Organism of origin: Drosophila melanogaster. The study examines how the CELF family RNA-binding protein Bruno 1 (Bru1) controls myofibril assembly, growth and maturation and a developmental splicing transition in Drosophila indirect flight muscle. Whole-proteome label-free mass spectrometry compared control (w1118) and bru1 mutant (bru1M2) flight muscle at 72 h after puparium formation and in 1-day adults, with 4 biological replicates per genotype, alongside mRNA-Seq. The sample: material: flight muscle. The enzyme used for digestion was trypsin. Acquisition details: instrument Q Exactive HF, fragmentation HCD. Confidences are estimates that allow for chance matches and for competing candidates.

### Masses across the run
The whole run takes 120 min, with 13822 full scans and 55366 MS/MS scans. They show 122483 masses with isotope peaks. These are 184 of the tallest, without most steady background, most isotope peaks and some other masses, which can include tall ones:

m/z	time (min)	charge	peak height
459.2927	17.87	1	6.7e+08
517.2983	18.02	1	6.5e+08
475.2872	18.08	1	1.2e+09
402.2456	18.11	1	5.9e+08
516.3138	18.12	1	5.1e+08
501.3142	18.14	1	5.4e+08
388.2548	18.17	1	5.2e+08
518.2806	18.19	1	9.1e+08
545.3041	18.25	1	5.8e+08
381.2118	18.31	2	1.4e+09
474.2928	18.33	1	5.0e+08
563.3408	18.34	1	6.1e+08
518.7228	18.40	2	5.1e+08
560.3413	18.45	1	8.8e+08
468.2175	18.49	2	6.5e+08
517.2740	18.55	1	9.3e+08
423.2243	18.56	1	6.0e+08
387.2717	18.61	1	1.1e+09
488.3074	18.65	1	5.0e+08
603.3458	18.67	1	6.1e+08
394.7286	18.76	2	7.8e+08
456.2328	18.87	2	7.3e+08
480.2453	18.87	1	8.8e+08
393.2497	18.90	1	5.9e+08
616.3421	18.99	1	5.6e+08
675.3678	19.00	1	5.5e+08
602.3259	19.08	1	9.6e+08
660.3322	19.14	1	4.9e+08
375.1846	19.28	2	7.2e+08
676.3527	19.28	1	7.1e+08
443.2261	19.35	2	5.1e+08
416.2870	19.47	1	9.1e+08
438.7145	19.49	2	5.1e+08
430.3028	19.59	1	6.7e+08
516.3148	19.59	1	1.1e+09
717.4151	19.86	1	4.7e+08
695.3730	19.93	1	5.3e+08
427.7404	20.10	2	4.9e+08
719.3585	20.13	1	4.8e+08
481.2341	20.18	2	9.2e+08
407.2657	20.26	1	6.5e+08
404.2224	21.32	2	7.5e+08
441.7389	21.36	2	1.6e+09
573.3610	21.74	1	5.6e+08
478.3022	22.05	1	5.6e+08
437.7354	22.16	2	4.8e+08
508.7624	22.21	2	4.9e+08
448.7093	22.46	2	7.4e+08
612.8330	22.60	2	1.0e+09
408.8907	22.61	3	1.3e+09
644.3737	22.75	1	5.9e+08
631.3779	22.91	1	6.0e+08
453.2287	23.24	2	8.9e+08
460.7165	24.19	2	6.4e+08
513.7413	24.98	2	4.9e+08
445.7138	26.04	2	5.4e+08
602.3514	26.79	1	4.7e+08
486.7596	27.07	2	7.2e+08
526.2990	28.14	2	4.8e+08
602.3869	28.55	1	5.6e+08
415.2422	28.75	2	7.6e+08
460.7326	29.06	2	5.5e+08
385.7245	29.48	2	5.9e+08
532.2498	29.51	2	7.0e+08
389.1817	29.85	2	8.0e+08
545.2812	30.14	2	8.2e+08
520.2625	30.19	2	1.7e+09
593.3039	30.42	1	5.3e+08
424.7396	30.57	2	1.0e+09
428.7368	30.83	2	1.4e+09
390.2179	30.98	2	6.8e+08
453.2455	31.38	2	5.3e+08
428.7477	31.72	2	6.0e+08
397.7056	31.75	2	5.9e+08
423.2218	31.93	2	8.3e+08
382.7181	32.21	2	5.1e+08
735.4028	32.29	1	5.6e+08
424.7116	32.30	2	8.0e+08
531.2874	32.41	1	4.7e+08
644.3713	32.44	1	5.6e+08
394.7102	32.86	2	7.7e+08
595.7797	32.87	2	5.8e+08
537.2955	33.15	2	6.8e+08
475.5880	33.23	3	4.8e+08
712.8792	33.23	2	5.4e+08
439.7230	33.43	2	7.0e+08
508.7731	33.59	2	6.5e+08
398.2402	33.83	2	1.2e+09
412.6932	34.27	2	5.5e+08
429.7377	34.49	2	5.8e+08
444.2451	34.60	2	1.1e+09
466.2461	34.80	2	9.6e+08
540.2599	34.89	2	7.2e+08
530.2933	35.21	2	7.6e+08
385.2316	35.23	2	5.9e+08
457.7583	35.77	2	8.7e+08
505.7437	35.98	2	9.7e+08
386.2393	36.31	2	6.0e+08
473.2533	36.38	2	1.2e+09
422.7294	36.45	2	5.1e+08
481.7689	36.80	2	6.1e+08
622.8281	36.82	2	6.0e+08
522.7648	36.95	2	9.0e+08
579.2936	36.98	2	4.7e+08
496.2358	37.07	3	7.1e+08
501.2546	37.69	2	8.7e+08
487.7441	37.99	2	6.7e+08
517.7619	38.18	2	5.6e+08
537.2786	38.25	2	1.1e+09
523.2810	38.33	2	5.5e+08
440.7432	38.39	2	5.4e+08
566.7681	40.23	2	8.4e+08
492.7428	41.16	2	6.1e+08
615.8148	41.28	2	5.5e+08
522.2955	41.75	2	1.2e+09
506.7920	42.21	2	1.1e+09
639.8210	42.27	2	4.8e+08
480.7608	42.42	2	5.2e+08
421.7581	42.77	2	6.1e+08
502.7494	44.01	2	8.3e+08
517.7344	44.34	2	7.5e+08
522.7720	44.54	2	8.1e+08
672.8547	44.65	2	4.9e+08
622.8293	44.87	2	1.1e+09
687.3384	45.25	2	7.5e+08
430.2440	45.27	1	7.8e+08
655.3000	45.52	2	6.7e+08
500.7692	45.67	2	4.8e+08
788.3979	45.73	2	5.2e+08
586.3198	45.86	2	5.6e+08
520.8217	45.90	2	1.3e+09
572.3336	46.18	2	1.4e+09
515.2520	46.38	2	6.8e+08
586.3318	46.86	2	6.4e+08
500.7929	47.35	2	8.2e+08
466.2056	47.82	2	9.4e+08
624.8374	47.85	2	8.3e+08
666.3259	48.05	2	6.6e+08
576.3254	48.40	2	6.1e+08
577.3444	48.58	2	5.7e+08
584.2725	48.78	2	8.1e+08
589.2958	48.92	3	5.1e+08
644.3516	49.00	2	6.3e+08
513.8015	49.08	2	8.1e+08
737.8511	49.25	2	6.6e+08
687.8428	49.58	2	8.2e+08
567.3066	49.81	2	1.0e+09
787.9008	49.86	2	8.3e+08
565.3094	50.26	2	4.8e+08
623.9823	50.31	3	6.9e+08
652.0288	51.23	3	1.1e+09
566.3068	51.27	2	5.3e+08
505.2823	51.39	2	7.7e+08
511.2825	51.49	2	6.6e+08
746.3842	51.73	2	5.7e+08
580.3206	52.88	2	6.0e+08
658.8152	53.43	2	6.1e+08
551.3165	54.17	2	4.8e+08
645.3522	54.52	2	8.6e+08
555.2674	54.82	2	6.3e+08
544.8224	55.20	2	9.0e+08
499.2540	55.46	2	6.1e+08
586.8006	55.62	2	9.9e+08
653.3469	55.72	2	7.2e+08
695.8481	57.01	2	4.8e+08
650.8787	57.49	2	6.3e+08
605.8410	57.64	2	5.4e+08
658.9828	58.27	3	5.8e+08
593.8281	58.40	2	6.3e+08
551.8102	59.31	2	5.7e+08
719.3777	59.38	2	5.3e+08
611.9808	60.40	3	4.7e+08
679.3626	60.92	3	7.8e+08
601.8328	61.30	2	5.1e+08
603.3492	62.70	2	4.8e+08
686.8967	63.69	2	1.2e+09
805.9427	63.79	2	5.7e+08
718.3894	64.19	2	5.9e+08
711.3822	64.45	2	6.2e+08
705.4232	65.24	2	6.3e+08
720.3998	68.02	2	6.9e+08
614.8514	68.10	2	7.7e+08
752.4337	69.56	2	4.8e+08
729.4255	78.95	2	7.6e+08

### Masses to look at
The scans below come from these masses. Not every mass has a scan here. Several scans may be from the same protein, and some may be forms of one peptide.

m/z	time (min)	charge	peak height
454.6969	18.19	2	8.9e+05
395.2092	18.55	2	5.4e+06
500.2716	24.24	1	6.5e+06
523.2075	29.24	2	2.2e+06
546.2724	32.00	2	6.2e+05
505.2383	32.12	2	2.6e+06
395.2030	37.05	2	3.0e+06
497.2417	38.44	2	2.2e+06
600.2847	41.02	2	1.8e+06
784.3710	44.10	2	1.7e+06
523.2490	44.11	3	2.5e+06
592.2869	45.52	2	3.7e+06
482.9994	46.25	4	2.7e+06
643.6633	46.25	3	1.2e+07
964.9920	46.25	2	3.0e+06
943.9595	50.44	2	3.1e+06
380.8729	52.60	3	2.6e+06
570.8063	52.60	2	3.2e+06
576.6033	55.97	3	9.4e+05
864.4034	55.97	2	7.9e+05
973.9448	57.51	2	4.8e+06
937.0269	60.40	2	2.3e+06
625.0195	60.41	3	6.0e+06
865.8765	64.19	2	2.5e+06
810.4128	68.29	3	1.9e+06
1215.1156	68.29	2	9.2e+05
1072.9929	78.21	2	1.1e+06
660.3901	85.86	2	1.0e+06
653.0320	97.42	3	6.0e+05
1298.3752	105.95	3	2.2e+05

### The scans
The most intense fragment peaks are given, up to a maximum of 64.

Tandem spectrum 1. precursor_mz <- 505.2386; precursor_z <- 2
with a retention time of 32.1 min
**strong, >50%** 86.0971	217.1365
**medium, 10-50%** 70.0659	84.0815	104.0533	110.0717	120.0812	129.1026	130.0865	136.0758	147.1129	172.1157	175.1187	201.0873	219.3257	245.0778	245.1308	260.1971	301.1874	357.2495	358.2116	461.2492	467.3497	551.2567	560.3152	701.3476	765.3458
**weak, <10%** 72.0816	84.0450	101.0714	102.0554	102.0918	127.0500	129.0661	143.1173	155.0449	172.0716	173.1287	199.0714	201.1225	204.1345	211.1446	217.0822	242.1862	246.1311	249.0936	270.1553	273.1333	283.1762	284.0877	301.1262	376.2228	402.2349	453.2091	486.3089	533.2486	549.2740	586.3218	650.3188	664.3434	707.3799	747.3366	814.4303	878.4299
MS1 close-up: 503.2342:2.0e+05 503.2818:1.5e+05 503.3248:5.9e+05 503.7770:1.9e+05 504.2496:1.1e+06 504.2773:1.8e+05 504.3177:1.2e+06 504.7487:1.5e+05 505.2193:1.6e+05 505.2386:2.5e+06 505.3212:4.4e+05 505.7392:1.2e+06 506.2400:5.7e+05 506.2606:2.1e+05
Putative peptide: MLDTM(+15.99)TPGK
Reliability: 99%
Other candidates: none
Source protein: Spectrin beta chain (beta-Spec, Q00963)
Labelled peaks: a2 217.1365, immonium L/I 86.0971, immonium M 104.0533, y1 147.1129, y3 301.1874, b2 245.1308, y1-H2O 129.1026, y7 765.3458, immonium P 70.0659, y7-CH4SO 701.3476, y1-NH3 130.0865, immonium K-NH3 84.0815, y6 650.3188, DT internal 217.0822, y4 402.2349, y5 549.2740, y7-H2O 747.3366, y8 878.4299, b2 iso1 246.1311, y3-H2O 283.1762, y8-CH4SO 814.4303, y6-CH4SO 586.3218, y2 204.1345, DT-H2O internal 199.0714

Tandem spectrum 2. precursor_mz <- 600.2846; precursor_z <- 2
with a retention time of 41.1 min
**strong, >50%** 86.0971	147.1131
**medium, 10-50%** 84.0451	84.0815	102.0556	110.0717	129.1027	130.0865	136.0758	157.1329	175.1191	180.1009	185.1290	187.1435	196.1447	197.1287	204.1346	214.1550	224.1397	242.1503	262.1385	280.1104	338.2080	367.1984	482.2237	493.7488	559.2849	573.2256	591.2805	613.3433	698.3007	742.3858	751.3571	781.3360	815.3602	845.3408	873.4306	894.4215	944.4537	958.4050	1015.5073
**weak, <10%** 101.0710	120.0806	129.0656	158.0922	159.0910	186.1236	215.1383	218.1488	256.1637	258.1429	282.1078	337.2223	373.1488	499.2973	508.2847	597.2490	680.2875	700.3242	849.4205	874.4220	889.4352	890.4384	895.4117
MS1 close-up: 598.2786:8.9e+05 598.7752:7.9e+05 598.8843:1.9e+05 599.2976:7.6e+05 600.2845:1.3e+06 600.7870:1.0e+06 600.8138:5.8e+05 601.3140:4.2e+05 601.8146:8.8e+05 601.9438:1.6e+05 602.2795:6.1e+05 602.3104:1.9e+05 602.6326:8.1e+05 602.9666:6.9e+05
Putative peptide: QLLM(+15.99)TDDYGK
Reliability: 99%
Other candidates: none
Source protein: Spectrin beta chain (beta-Spec, Q00963)
Labelled peaks: immonium L/I 86.0971, y1 147.1131, y1-H2O 129.1027, immonium K-NH3 84.0815, y6 698.3007, y3 367.1984, a2 214.1550, y2 204.1346, immonium Y 136.0758, y1-NH3 130.0865, y7-CH4SO 781.3360, y8-CH4SO 894.4215, b2-H2O 224.1397, b3-NH3 338.2080, immonium Q-NH3 84.0451, y7 845.3408, precursor-H2O++ 591.2805, b7-H2O 815.3602, y4 482.2237, b2 242.1503, y2-H2O 186.1236, y5 597.2490, a1 101.0710, b3-H2O 337.2223, y6-H2O 680.2875

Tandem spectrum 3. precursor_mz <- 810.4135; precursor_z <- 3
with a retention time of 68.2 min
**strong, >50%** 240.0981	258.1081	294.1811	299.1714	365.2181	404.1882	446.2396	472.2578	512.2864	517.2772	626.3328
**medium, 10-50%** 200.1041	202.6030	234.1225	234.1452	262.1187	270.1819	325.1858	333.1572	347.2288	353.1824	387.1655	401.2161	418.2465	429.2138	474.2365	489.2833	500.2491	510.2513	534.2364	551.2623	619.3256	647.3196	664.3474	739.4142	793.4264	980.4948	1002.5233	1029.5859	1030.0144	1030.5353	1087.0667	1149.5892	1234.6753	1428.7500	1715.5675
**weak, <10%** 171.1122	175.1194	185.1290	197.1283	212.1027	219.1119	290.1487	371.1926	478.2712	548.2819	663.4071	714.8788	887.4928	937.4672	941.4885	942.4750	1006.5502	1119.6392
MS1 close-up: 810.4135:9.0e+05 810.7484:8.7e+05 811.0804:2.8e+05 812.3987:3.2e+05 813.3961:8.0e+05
Putative peptide: EQIVSTDEVGHDLTTVNLMLSK
Reliability: 90%
Other candidates: none
Source protein: Spectrin beta chain (beta-Spec, Q00963)
Labelled peaks: b2 258.1081, b2-H2O 240.0981, NLML internal 472.2578, y18++ 980.4948, b3-H2O 353.1824, y13 1428.7500, y19++ 1030.0144, y2 234.1452, y3 347.2288, y11 1234.6753, b3 371.1926, y10 1119.6392, y13++ 714.8788, y8-H2O 887.4928, y9 1006.5502, y4 478.2712

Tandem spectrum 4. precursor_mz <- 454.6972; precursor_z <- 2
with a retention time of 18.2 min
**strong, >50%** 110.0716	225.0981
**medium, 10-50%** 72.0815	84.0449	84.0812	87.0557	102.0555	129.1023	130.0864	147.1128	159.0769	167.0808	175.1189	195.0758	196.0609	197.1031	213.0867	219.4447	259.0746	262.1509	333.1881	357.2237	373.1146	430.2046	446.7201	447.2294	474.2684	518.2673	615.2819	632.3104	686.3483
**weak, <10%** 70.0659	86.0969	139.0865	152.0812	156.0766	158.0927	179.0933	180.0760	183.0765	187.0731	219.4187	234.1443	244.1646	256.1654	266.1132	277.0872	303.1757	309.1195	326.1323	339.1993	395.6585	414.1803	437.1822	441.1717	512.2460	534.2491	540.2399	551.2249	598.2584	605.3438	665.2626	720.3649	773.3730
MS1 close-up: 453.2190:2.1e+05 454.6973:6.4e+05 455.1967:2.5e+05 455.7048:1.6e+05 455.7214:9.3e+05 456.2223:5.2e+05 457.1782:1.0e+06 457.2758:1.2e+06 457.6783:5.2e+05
Putative peptide: EM(+15.99)NANASR
Reliability: 99%
Other candidates: none
Source protein: Spectrin beta chain (beta-Spec, Q00963)
Labelled peaks: y6 632.3104, y4 447.2294, y5 518.2673, b2-H2O 259.0746, y3 333.1881, b3-H2O 373.1146, y1 175.1189, y2 262.1509, b2-CH4SO 213.0867, immonium N 87.0557, immonium E-H2O 84.0449, a1 102.0555, y6-NH3 615.2819, y4-NH3 430.2046, y1-NH3 158.0927, b2 277.0872

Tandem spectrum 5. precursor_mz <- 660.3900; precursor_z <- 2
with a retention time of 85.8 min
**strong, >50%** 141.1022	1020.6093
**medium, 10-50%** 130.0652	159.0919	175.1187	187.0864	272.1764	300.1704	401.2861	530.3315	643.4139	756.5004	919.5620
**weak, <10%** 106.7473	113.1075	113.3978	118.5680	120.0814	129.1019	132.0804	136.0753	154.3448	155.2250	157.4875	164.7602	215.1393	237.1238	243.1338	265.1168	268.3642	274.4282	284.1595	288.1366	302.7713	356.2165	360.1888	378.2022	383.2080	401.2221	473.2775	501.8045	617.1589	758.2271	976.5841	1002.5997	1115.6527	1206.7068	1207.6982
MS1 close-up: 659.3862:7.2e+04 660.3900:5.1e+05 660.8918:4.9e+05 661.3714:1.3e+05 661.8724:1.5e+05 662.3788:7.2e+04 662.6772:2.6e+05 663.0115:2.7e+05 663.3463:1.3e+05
Putative peptide: LWTYLLELLR
Reliability: 99%
Other candidates: none
Source protein: Spectrin beta chain (beta-Spec, Q00963)
Labelled peaks: y8 1020.6093, y7 919.5620, a2 272.1764, y5 643.4139, y6 756.5004, b2 300.1704, immonium W 159.0919, y1 175.1187, y4 530.3315, y3 401.2861, LE internal 243.1338, immonium Y 136.0753, b3 401.2221, TY-CO internal 237.1238, LE-CO internal 215.1393, TY internal 265.1168, LLE internal 356.2165, y9 1206.7068, b3-H2O 383.2080, y8-H2O++ 501.8045, TYL internal 378.2022, WT internal 288.1366, y8-H2O 1002.5997

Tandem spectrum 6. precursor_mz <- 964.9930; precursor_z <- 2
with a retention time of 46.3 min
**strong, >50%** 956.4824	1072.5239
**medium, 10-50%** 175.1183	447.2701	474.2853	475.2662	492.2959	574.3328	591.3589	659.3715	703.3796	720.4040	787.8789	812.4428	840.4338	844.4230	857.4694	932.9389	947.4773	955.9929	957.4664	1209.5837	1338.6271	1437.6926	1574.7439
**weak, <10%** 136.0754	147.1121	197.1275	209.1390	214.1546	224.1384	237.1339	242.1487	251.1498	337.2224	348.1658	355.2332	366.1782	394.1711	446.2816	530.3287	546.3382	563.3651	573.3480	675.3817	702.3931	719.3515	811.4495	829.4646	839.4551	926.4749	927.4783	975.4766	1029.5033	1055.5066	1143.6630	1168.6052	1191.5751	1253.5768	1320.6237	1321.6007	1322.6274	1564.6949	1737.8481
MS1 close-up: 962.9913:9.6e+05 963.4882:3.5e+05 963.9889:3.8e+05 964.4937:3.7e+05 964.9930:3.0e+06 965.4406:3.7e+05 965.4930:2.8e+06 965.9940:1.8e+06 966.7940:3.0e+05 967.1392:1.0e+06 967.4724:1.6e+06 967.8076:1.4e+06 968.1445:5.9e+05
Putative peptide: QLLHVEHPNSDEILER
Reliability: 99%
Other candidates: none
Source protein: Spectrin beta chain (beta-Spec, Q00963)
Labelled peaks: precursor-NH3++ 956.4824, y9 1072.5239, y10 1209.5837, y11 1338.6271, precursor-H2O++ 955.9929, y13++ 787.8789, y12 1437.6926, b4-NH3 475.2662, b6-NH3 703.3796, y5 659.3715, b7-NH3 840.4338, y1 175.1183, y14++ 844.4230, b5-NH3 574.3328, y13 1574.7439, b4 492.2959, y8-H2O 957.4664, b5 591.3589, b4-H2O 474.2853, b6 720.4040, b7 857.4694, y4 530.3287, b6-H2O 702.3931, b3 355.2332, y11-H2O 1320.6237, b2 242.1487, b5-H2O 573.3480, y11-NH3 1321.6007, a5 563.3651, b7-H2O 839.4551, HV internal 237.1339, HVE-H2O internal 348.1658, HVE internal 366.1782, b2-H2O 224.1384, b15-NH3 1737.8481, b3-H2O 337.2224, a7 829.4646, y9-NH3 1055.5066, a2 214.1546, y12++ 719.3515, y10-H2O 1191.5751, y8 975.4766, HV-CO internal 209.1390, LH internal 251.1498

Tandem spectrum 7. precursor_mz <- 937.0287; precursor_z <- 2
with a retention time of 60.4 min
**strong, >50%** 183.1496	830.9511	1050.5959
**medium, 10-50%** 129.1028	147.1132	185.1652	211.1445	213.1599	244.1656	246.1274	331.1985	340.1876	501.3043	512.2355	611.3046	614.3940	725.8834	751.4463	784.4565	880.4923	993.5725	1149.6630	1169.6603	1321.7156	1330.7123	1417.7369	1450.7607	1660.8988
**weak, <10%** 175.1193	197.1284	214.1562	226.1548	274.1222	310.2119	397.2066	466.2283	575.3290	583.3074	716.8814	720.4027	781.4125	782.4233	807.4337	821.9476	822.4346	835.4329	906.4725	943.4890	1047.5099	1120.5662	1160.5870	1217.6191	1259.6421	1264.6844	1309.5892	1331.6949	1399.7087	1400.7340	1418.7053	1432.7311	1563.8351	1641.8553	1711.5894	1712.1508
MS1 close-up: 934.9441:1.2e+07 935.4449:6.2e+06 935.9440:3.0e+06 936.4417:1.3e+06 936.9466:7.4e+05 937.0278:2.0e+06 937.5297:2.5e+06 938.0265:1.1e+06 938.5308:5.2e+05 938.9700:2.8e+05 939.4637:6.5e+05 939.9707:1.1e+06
Putative peptide: IVPIEGDVGLEHLGISPK
Reliability: 99%
Other candidates: none
Source protein: Putative fatty acyl-CoA reductase CG8306 (CG8306, Q960W6)
Labelled peaks: y16++ 830.9511, PI-CO internal 183.1496, y10 1050.5959, y14 1450.7607, y13 1321.7156, PI internal 211.1445, PIE internal 340.1876, PIEGD internal 512.2355, y3 331.1985, y11 1149.6630, y2 244.1656, a2 185.1652, y16 1660.8988, y14++ 725.8834, y5 501.3043, y7 751.4463, b2 213.1599, y6 614.3940, b10 993.5725, PIEGDV internal 611.3046, y1-H2O 129.1028, y1 147.1132, y14-H2O 1432.7311, y12 1264.6844, y15++ 782.4233, y14-H2O++ 716.8814, VP internal 197.1284, PIEG internal 397.2066, b3 310.2119, y15 1563.8351, y16-NH3++ 822.4346, y16-H2O++ 821.9476, y11++ 575.3290, y2-H2O 226.1548

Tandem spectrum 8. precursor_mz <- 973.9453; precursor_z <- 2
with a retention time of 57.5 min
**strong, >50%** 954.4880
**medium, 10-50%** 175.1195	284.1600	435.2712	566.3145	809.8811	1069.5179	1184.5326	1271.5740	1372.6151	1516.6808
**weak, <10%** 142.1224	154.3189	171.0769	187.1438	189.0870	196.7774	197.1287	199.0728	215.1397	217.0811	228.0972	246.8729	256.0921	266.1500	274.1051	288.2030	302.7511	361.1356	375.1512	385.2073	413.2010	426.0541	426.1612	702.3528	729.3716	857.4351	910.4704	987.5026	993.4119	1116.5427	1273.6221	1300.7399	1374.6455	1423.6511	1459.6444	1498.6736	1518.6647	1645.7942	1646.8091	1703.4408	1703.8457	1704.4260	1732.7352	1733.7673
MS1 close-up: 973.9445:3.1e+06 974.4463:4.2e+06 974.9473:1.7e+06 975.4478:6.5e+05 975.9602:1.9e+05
Putative peptide: LTSEGSTSDDPQYMFLR
Reliability: 99%
Other candidates: none
Source protein: Spectrin beta chain (beta-Spec, Q00963)
Labelled peaks: y7 954.4880, y10 1271.5740, y8 1069.5179, y13 1516.6808, y11 1372.6151, y4 566.3145, y3 435.2712, y9 1184.5326, y1 175.1195, b3-H2O 284.1600, b2 215.1397, y2 288.2030, y5 729.3716, SE internal 217.0811, b2-H2O 197.1287, SEG internal 274.1051, a2 187.1438, y12 1459.6444, y15 1732.7352, TS internal 189.0870, TS-H2O internal 171.0769, TSEG internal 375.1512, y6 857.4351, y13-H2O 1498.6736, SEGS internal 361.1356, b10 993.4119, SE-H2O internal 199.0728, b4-H2O 413.2010, SEG-H2O internal 256.0921

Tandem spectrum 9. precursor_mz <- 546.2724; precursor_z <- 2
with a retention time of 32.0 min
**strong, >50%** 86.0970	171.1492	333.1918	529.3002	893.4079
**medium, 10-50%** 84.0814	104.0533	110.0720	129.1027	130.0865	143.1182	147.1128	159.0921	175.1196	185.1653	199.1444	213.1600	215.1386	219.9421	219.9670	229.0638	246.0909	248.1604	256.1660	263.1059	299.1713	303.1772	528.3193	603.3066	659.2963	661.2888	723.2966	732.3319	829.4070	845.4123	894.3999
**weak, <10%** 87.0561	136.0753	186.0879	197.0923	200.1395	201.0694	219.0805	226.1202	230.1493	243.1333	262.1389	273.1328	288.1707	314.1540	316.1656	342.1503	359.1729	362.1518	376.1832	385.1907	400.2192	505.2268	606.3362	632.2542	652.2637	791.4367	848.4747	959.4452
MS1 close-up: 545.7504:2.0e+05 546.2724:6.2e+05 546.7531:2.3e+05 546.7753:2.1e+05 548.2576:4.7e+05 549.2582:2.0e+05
Putative peptide: VVGIAM(+15.99)ENDK
Reliability: 99%
Other candidates: none
Source protein: Spectrin beta chain (beta-Spec, Q00963)
Labelled peaks: a2 171.1492, immonium L/I 86.0970, y8 893.4079, immonium M 104.0533, y1-H2O 129.1027, y8-CH4SO 829.4070, b2 199.1444, y6 723.2966, y1 147.1128, immonium K-NH3 84.0814, b3 256.1660, y6-CH4SO 659.2963, y1-NH3 130.0865, y5 652.2637, y4 505.2268, y3 376.1832, y2 262.1389, immonium N 87.0561, y6++ 362.1518

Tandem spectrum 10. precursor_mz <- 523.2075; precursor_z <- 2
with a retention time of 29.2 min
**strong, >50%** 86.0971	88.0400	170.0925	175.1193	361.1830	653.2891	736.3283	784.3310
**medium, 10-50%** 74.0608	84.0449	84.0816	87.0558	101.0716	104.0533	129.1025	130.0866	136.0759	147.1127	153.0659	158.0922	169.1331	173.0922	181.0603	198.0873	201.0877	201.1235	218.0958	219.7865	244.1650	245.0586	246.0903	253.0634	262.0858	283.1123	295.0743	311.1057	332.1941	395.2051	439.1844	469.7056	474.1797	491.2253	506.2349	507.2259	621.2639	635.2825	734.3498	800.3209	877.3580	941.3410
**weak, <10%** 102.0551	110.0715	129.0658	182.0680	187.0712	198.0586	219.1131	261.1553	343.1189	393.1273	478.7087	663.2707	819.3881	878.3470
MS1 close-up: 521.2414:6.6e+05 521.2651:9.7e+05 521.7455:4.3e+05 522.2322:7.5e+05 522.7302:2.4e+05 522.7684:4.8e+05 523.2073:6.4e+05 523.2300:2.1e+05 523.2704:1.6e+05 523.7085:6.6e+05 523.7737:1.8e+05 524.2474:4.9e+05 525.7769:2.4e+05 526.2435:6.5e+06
Putative peptide: NM(+15.99)MEYGER
Reliability: 98%
Other candidates: none
Source protein: Spectrin beta chain (beta-Spec, Q00963)
Labelled peaks: y5 653.2891, y6 784.3310, y1 175.1193, y3 361.1830, b2 262.0858, immonium M 104.0533, y5-H2O 635.2825, immonium Y 136.0759, a1 87.0558, immonium E-H2O 84.0449, b2-CH4SO 198.0873, b2-NH3 245.0586, y4-H2O 506.2349, y4-NH3 507.2259, y1-NH3 158.0922, immonium E 102.0551, b3 393.1273

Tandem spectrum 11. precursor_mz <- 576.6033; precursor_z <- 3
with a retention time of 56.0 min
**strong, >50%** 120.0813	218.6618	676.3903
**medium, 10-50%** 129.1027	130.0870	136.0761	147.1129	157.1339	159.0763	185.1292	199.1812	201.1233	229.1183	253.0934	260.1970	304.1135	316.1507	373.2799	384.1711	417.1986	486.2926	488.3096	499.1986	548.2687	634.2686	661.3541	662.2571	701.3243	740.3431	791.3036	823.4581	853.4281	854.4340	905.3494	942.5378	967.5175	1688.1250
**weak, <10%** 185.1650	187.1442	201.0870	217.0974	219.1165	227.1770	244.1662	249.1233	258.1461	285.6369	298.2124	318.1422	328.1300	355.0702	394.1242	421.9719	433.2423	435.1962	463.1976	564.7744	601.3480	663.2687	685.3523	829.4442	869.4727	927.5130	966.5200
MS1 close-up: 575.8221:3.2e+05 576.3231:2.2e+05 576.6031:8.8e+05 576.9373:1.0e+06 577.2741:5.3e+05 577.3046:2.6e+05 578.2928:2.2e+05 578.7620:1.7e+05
Putative peptide: M(+15.99)VHDYENFTSDLLK
Reliability: 99%
Other candidates: none
Source protein: Spectrin beta chain (beta-Spec, Q00963)
Labelled peaks: immonium F 120.0813, y6 676.3903, b7 905.3494, y1 147.1129, LL-CO internal 199.1812, b6 791.3036, immonium Y 136.0761, y1-NH3 130.0870, y1-H2O 129.1027, DL-CO internal 201.1233, SDL internal 316.1507, y2 260.1970, b4 499.1986, b5 662.2571, DL internal 229.1183, TSD internal 304.1135, y3 373.2799, y7 823.4581, HD internal 253.0934, y4 488.3096, b3 384.1711, a5 634.2686, TSDL internal 417.1986, y3++ 187.1442, a2 219.1165, LL internal 227.1770, b4-CH4SO 435.1962, FT internal 249.1233

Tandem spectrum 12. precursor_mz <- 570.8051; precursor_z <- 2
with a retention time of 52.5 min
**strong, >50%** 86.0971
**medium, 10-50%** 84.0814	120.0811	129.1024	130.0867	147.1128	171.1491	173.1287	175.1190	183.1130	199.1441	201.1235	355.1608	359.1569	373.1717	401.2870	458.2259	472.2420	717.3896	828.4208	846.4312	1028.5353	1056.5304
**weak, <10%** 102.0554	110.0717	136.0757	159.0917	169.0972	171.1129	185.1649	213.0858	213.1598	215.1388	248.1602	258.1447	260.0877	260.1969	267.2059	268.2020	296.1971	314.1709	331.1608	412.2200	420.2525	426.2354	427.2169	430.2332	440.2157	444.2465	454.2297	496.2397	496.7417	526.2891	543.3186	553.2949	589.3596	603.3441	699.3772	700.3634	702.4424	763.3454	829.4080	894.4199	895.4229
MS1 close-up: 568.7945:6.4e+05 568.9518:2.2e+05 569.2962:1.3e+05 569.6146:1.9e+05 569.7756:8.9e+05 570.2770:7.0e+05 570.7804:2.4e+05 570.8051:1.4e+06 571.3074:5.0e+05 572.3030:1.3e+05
Putative peptide: WDHLLDLTK
Reliability: 99%
Other candidates: none
Source protein: Spectrin beta chain (beta-Spec, Q00963)
Labelled peaks: immonium L/I 86.0971, y1 147.1128, y1-H2O 129.1024, y1-NH3 130.0867, immonium K-NH3 84.0814, immonium H 110.0717, immonium W 159.0917, y2 248.1602, y7++ 420.2525, y5 589.3596, y6 702.4424

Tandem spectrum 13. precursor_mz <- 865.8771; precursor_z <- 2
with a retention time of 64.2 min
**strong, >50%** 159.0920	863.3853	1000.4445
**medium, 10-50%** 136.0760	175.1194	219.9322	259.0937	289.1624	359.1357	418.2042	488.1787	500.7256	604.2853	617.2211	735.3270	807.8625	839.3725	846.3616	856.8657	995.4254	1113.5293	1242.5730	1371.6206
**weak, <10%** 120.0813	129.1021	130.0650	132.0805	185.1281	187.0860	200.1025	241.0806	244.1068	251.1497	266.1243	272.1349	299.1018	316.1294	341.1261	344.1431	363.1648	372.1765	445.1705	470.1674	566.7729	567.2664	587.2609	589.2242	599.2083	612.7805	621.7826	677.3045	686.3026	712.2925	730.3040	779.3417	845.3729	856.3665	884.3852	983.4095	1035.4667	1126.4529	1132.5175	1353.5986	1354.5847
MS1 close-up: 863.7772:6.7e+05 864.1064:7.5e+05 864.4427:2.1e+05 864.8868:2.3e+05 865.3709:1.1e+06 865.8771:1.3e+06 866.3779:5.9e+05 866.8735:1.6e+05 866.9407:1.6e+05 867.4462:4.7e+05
Putative peptide: DGWEELHQMWENR with an M+1 precursor
Reliability: 99%
Other candidates: none
Source protein: Spectrin beta chain (beta-Spec, Q00963)
Labelled peaks: y7 1000.4445, immonium W 159.0920, y6 863.3853, y5 735.3270, y2 289.1624, y8 1113.5293, y4 604.2853, y9 1242.5730, b3 359.1357, y1 175.1194, y10 1371.6206, y6-NH3 846.3616, b5 617.2211, y7++ 500.7256, y3 418.2042, b4 488.1787, precursor-NH3++ 856.8657, b8 995.4254, y12++ 807.8625, EE internal 259.0937, y6-H2O 845.3729, y2-NH3 272.1349, GW internal 244.1068, HQ internal 266.1243, WE internal 316.1294, b3-H2O 341.1261, precursor-H2O++ 856.3665, y7-NH3 983.4095, b6-H2O 712.2925, b6 730.3040, WEE internal 445.1705, LH internal 251.1497, y10-H2O++ 677.3045, y10-H2O 1353.5986, b5-H2O 599.2083, y4-NH3 587.2609, a5 589.2242, EE-H2O internal 241.0806, y9-H2O++ 612.7805, b4-H2O 470.1674, EEL internal 372.1765, y10-NH3 1354.5847

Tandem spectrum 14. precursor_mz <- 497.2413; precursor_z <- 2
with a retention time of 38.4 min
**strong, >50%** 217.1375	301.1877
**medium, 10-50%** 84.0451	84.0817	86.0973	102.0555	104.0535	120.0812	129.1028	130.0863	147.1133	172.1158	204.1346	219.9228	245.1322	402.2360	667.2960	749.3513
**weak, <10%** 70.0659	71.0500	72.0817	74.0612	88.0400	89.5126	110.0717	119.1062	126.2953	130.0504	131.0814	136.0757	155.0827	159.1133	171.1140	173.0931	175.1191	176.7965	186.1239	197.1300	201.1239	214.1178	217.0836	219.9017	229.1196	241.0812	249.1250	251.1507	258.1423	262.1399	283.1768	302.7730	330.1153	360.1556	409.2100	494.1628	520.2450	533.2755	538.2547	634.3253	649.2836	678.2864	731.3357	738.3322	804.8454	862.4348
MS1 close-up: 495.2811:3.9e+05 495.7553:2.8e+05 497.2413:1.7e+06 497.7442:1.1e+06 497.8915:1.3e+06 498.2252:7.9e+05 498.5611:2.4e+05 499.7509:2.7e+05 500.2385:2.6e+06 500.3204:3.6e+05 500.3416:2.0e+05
Compared with scan 1, this peptide measures about 15.99 Da lighter. The peaks in common include scan 1's b2, y1, y2, y3 and y4. Moved by the same mass: scan 1's y5 to 533.2755, y6 to 634.3253, y7 to 749.3513, y8 to 862.4348.
Putative peptide: MLDTMTPGK
Reliability: 99%
Other candidates: none
Source protein: Spectrin beta chain (beta-Spec, Q00963)
Labelled peaks: a2 217.1375, y3 301.1877, immonium M 104.0535, immonium L/I 86.0973, y7 749.3513, y1 147.1133, y2 204.1346, immonium K-NH3 84.0817, y1-H2O 129.1028, y4 402.2360, y1-NH3 130.0863, b2 245.1322, y6 634.3253, y8 862.4348, immonium P 70.0659, y2-H2O 186.1239, y7-H2O 731.3357, LD-CO internal 201.1239, y5 533.2755, immonium D 88.0400, y3-H2O 283.1768, DT internal 217.0836, immonium T 74.0612, LD internal 229.1196, b3 360.1556, PG internal 155.0827

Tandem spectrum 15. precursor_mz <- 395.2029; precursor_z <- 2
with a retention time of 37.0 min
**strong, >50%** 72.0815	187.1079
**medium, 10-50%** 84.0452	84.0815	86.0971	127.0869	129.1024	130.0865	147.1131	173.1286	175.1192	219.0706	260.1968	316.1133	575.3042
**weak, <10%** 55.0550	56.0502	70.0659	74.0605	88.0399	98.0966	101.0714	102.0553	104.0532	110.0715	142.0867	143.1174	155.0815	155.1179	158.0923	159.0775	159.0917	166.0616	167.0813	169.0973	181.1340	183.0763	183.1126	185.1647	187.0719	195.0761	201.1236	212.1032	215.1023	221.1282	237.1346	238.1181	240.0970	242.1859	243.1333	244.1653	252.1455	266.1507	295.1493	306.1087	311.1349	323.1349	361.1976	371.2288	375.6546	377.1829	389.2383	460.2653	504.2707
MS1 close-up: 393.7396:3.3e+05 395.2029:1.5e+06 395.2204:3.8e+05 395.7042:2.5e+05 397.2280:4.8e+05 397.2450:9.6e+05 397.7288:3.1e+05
Putative peptide: DVADELK
Reliability: 99%
Other candidates: none
Source protein: Spectrin beta chain (beta-Spec, Q00963)
Labelled peaks: a2 187.1079, immonium V 72.0815, immonium L/I 86.0971, y1 147.1131, y2 260.1968, y1-H2O 129.1024, ADE internal 316.1133, y5 575.3042, immonium E-H2O 84.0452, immonium K-NH3 84.0815, y1-NH3 130.0865, b2 215.1023, AD internal 187.0719, immonium E 102.0553, y3-H2O 371.2288, y3 389.2383, y4 504.2707, a1 88.0399, y2-H2O 242.1859, AD-CO internal 159.0775, EL internal 243.1333

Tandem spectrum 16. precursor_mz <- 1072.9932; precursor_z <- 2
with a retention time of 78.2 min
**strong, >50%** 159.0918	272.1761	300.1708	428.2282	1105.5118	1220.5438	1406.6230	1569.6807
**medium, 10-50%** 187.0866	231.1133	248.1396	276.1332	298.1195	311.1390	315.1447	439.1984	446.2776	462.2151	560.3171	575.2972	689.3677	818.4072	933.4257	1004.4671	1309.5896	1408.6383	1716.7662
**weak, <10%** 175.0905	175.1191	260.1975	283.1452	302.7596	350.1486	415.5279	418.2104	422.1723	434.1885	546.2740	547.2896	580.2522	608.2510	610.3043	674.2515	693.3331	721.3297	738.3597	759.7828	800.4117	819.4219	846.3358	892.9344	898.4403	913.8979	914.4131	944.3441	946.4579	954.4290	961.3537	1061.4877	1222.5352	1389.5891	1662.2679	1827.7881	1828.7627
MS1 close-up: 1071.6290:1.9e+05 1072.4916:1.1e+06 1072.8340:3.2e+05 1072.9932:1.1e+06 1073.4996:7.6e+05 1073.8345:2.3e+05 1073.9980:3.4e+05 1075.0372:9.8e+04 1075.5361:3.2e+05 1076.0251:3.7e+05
Putative peptide: LWQFYWDTADEENWIK with an M+1 precursor
Reliability: 99%
Other candidates: none
Source protein: Spectrin beta chain (beta-Spec, Q00963)
Labelled peaks: b2 300.1708, y11 1406.6230, b3 428.2282, y10 1220.5438, immonium W 159.0918, a2 272.1761, y9 1105.5118, y12 1569.6807, WQ internal 315.1447, y13 1716.7662, y6 818.4072, y4 560.3171, QF internal 276.1332, y7 933.4257, y5 689.3677, y8 1004.4671, QF-CO internal 248.1396, QFY internal 439.1984, b4 575.2972, y3 446.2776, FY internal 311.1390, WQF internal 462.2151, y14-H2O++ 913.8979, y2 260.1975, YW internal 350.1486, y14-NH3 1827.7881, b5 738.3597, b5-NH3 721.3297, y11-NH3 1389.5891, FY-CO internal 283.1452, y14-NH3++ 914.4131

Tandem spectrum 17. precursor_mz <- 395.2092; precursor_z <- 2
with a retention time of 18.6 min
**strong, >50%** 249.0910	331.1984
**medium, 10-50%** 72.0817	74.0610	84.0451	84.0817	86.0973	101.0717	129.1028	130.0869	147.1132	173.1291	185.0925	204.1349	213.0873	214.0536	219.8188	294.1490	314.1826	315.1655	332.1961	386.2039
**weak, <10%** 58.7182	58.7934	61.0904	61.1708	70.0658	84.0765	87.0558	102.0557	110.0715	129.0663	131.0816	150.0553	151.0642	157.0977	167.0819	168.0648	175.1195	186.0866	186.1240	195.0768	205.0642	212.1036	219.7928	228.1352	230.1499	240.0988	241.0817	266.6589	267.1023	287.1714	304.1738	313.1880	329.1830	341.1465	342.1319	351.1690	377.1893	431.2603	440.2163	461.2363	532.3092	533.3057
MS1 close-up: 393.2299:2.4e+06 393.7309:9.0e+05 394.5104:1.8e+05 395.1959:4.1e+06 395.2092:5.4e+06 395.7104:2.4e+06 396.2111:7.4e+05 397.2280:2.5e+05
Putative peptide: QETVQGK
Reliability: 99%
Other candidates: none
Source protein: Spectrin beta chain (beta-Spec, Q00963)
Labelled peaks: y1 147.1132, y2 204.1349, y1-H2O 129.1028, precursor-H2O++ 386.2039, immonium E-H2O 84.0451, y3-NH3 315.1655, y3 332.1961, immonium K-NH3 84.0817, immonium V 72.0817, immonium T 74.0610, y3-H2O 314.1826, a1 101.0717, y1-NH3 130.0869, y4 431.2603, b2-NH3 241.0817, y5 532.3092, b2-H2O 240.0988, b3-NH3 342.1319, b3-H2O 341.1465, y2-H2O 186.1240, b4-H2O 440.2163, y5++ 266.6589, immonium E 102.0557, TVQ internal 329.1830

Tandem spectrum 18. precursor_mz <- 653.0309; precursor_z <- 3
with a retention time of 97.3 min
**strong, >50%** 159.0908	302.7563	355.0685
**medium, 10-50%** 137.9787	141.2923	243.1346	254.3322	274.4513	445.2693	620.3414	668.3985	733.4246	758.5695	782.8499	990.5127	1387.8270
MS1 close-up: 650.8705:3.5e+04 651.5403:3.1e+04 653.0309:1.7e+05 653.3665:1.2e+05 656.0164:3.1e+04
Putative peptide: IAQIELIWEQLTQMLK
Reliability: 90%
Other candidates: none
Source protein: Spectrin beta chain (beta-Spec, Q00963)
Labelled peaks: immonium W 159.0908, y8 990.5127, y6 733.4246, y5 620.3414, b6 668.3985

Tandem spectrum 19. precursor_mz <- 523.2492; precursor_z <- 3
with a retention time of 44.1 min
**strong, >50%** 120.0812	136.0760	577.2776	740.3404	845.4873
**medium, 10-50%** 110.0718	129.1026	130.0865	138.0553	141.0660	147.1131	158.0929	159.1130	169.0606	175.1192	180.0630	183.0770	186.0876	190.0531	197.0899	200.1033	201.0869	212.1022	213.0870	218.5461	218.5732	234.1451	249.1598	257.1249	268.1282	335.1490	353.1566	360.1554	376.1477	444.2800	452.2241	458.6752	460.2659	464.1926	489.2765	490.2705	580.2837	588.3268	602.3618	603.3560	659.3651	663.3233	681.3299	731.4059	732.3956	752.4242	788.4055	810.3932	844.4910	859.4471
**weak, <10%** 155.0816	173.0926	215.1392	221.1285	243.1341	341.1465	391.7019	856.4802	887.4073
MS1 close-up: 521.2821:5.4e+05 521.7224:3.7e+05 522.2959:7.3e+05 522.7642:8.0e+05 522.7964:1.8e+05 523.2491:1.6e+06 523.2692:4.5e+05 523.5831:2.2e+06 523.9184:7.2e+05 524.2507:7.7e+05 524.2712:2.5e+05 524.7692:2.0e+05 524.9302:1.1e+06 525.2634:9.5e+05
Putative peptide: SAHGVQTFYIEC(+57.02)R
Reliability: 99%
Other candidates: none
Source protein: Spectrin beta chain (beta-Spec, Q00963)
Labelled peaks: immonium F 120.0812, y5 740.3404, immonium Y 136.0760, y4 577.2776, y3 464.1926, y2 335.1490, y1 175.1192, b7-H2O 663.3233, immonium H 110.0718, b5 452.2241, b7 681.3299, y1-NH3 158.0929, b6 580.2837, b2-H2O 141.0660, b8-H2O 810.3932, b4 353.1566, y6 887.4073, IE-CO internal 215.1392, IE internal 243.1341
Likely interfering peptide: ANAEAQVWR/2 at m/z 522.77, with b2 186.0876, b3 257.1249, y3 460.2659, y4 588.3268, y5 659.3651, y6 788.4055, y7 859.4471

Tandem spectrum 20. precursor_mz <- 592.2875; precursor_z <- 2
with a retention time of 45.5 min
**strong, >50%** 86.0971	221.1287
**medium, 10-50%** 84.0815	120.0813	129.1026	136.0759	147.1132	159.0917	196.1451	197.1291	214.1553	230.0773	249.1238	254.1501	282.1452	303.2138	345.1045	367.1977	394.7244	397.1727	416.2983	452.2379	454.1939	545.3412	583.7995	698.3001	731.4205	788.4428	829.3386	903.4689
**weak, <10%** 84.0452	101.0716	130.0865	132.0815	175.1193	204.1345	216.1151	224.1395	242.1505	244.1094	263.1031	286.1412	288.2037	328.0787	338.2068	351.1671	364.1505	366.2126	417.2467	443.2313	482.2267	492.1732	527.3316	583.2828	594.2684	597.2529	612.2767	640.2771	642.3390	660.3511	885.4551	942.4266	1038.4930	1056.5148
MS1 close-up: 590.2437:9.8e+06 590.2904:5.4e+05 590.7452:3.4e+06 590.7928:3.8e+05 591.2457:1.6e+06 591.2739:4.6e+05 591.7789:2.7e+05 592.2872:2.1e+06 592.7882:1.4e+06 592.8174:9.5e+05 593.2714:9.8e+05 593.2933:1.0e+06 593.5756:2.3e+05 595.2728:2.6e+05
Against scan 2, this peptide measures about 15.99 Da lighter. Shared peaks include scan 2's b2, y1, y2, y3, y4, y5 and y6. Shifted by that mass: scan 2's y7 to 829.3386.
Putative peptide: QLLMTDDYGK
Reliability: 99%
Other candidates: none
Source protein: Spectrin beta chain (beta-Spec, Q00963)
Labelled peaks: immonium L/I 86.0971, immonium K-NH3 84.0815, y1 147.1132, y1-H2O 129.1026, y6 698.3001, immonium Y 136.0759, a2 214.1553, y3 367.1977, y7 829.3386, b2-H2O 224.1395, y8 942.4266, y2 204.1345, immonium Q-NH3 84.0452, y1-NH3 130.0865, y5 597.2529, b2 242.1505, precursor-H2O++ 583.2828, a1 101.0716, b3-NH3 338.2068, y9-NH3 1038.4930, y4 482.2267

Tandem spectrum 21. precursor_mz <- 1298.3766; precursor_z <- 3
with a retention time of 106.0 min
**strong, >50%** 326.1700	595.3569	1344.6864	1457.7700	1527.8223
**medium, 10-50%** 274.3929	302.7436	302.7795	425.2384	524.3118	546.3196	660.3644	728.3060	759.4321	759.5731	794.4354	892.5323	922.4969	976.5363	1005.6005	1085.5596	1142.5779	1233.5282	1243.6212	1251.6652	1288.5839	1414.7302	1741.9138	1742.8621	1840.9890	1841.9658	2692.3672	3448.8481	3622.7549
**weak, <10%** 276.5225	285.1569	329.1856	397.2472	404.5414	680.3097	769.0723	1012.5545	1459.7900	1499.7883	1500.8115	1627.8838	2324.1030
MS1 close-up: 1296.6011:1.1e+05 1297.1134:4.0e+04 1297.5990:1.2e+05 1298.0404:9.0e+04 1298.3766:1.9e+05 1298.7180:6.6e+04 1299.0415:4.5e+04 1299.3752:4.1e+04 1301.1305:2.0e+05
Putative peptide: RLPLDPSIIMDYIPIDVVVNGIITTGYYVNSLQAK with an M+2 precursor
Reliability: 95%
Other candidates: none
Source protein: Putative fatty acyl-CoA reductase CG8306 (CG8306, Q960W6)
Labelled peaks: b13 1527.8223, b5 595.3569, y12 1344.6864, y13 1457.7700, PLD internal 326.1700, y10 1142.5779, PIDV internal 425.2384, b11 1251.6652, y11 1243.6212, b12 1414.7302, y7 759.4321, y8 922.4969, y6 660.3644, b8 892.5323, y9 1085.5596, y16 1741.9138, b9 1005.6005, b17++ 976.5363, y17 1840.9890, y5 546.3196, y15 1627.8838, y3-NH3 329.1856, NGI internal 285.1569

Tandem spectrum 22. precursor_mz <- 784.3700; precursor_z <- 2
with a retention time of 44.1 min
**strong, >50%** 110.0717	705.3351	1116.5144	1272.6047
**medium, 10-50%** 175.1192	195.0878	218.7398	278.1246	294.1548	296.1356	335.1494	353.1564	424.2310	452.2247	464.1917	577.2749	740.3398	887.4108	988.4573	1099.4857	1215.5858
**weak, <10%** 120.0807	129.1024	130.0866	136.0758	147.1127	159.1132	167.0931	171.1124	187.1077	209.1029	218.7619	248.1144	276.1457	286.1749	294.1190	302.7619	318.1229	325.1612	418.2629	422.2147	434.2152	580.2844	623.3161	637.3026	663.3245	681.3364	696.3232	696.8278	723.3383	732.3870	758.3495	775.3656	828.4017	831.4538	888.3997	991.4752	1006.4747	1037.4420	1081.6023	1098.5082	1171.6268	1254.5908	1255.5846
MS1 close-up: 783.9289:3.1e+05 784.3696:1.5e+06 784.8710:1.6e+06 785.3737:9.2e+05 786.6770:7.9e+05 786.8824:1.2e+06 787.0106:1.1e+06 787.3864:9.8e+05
The same neutral mass as scan 19, at another charge and at about the same time. Shared peaks include scan 19's b6, b7, y1, y2, y3, y4, y5 and y6.
Putative peptide: SAHGVQTFYIEC(+57.02)R
Reliability: 99%
Other candidates: none
Source protein: Spectrin beta chain (beta-Spec, Q00963)
Labelled peaks: y10 1272.6047, immonium H 110.0717, y8 1116.5144, y11++ 705.3351, b4 353.1564, b3 296.1356, b3-H2O 278.1246, y7 988.4573, y9 1215.5858, y2 335.1494, b5 452.2247, HG internal 195.0878, y6 887.4108, y5 740.3398, a5 424.2310, y1 175.1192, y8-NH3 1099.4857, HGV internal 294.1548, y4 577.2749, y3 464.1917, y11-NH3++ 696.8278, y8-H2O 1098.5082, b6 580.2844, y11-H2O++ 696.3232, HGVQ internal 422.2147, y10-NH3 1255.5846, b7-H2O 663.3245, AH internal 209.1029, immonium Y 136.0758, y2-NH3 318.1229, precursor-H2O++ 775.3656, immonium F 120.0807, HG-CO internal 167.0931, b8 828.4017, b7 681.3364, a4 325.1612, y10-H2O 1254.5908, b5-H2O 434.2152

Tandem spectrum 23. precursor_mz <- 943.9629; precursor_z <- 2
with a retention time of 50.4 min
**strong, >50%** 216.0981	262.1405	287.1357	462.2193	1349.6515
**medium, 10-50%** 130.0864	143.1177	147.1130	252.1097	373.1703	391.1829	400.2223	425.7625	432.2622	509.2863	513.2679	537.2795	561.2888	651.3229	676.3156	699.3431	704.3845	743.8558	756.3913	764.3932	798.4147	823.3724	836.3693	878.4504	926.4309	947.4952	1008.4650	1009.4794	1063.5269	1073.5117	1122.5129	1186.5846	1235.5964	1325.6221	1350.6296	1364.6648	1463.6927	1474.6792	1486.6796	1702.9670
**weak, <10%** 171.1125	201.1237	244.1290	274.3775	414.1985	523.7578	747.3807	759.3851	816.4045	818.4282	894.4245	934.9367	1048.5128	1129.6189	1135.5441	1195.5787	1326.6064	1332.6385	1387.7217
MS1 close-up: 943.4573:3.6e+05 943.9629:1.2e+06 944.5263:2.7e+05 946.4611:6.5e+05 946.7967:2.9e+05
Putative peptide: TNAIHNLNNAFDVAEDK with an M+1 precursor
Reliability: 99%
Other candidates: none
Source protein: Spectrin beta chain (beta-Spec, Q00963)
Labelled peaks: b3 287.1357, y4 462.2193, b2 216.0981, y2 262.1405, y12 1349.6515, y13++ 743.8558, y13 1486.6796, b5 537.2795, y10 1122.5129, y11 1235.5964, y1 147.1130, y5 561.2888, y3-H2O 373.1703, y6 676.3156, b6 651.3229, b12 1325.6221, a5 509.2863, y1-NH3 130.0864, y3 391.1829, y9 1008.4650, b4 400.2223, HN internal 252.1097, VA-CO internal 143.1177, b10 1063.5269, b8 878.4504, b7-NH3 747.3807, y8 894.4245, VA internal 171.1125, precursor-NH3++ 934.9367, y2-H2O 244.1290, b10-NH3++ 523.7578

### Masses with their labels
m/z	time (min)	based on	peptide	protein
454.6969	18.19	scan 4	EM(+15.99)NANASR	beta-Spec
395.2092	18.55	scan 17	QETVQGK	beta-Spec
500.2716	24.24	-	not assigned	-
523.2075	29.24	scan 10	NM(+15.99)MEYGER	beta-Spec
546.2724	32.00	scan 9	VVGIAM(+15.99)ENDK	beta-Spec
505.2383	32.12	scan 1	MLDTM(+15.99)TPGK	beta-Spec
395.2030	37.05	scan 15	DVADELK	beta-Spec
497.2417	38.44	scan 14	MLDTMTPGK	beta-Spec
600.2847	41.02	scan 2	QLLM(+15.99)TDDYGK	beta-Spec
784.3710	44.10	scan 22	SAHGVQTFYIEC(+57.02)R	beta-Spec
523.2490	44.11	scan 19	SAHGVQTFYIEC(+57.02)R	beta-Spec
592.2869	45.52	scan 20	QLLMTDDYGK	beta-Spec
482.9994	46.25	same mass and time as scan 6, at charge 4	QLLHVEHPNSDEILER	beta-Spec
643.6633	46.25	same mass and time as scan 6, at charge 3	QLLHVEHPNSDEILER	beta-Spec
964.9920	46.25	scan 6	QLLHVEHPNSDEILER	beta-Spec
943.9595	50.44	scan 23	TNAIHNLNNAFDVAEDK with an M+1 precursor	beta-Spec
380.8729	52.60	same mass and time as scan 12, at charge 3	WDHLLDLTK	beta-Spec
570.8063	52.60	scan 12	WDHLLDLTK	beta-Spec
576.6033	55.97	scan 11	M(+15.99)VHDYENFTSDLLK	beta-Spec
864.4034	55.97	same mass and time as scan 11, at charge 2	M(+15.99)VHDYENFTSDLLK	beta-Spec
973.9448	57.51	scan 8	LTSEGSTSDDPQYMFLR	beta-Spec
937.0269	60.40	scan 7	IVPIEGDVGLEHLGISPK	CG8306
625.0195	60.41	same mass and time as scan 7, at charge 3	IVPIEGDVGLEHLGISPK	CG8306
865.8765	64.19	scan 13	DGWEELHQMWENR with an M+1 precursor	beta-Spec
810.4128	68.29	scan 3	EQIVSTDEVGHDLTTVNLMLSK	beta-Spec
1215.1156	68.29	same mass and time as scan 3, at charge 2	EQIVSTDEVGHDLTTVNLMLSK	beta-Spec
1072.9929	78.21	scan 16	LWQFYWDTADEENWIK with an M+1 precursor	beta-Spec
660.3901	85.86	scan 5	LWTYLLELLR	beta-Spec
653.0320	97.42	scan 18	IAQIELIWEQLTQMLK	beta-Spec
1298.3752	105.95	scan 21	RLPLDPSIIMDYIPIDVVVNGIITTGYYVNSLQAK with an M+2 precursor	CG8306

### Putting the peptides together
- Scans 1, 2, 3, 4, 5, 6, 8, 9, 10, 11, 12, 13, 14, 15, 16, 17, 18, 19, 20, 22 and 23: 18 peptides of Spectrin beta chain (beta-Spec, Q00963). These scans cover residues 224-240, 278-284, 289-312, 505-514, 545-554, 637-652, 655-676, 723-731, 785-791, 868-876, 894-901, 911-926, 950-962, 1034-1049, 1117-1141 and 1149-1161 of its 2291 residues.
- Scans 7 and 21: 2 peptides of Putative fatty acyl-CoA reductase CG8306 (CG8306, Q960W6). These scans cover residues 82-99 and 267-301 of its 516 residues.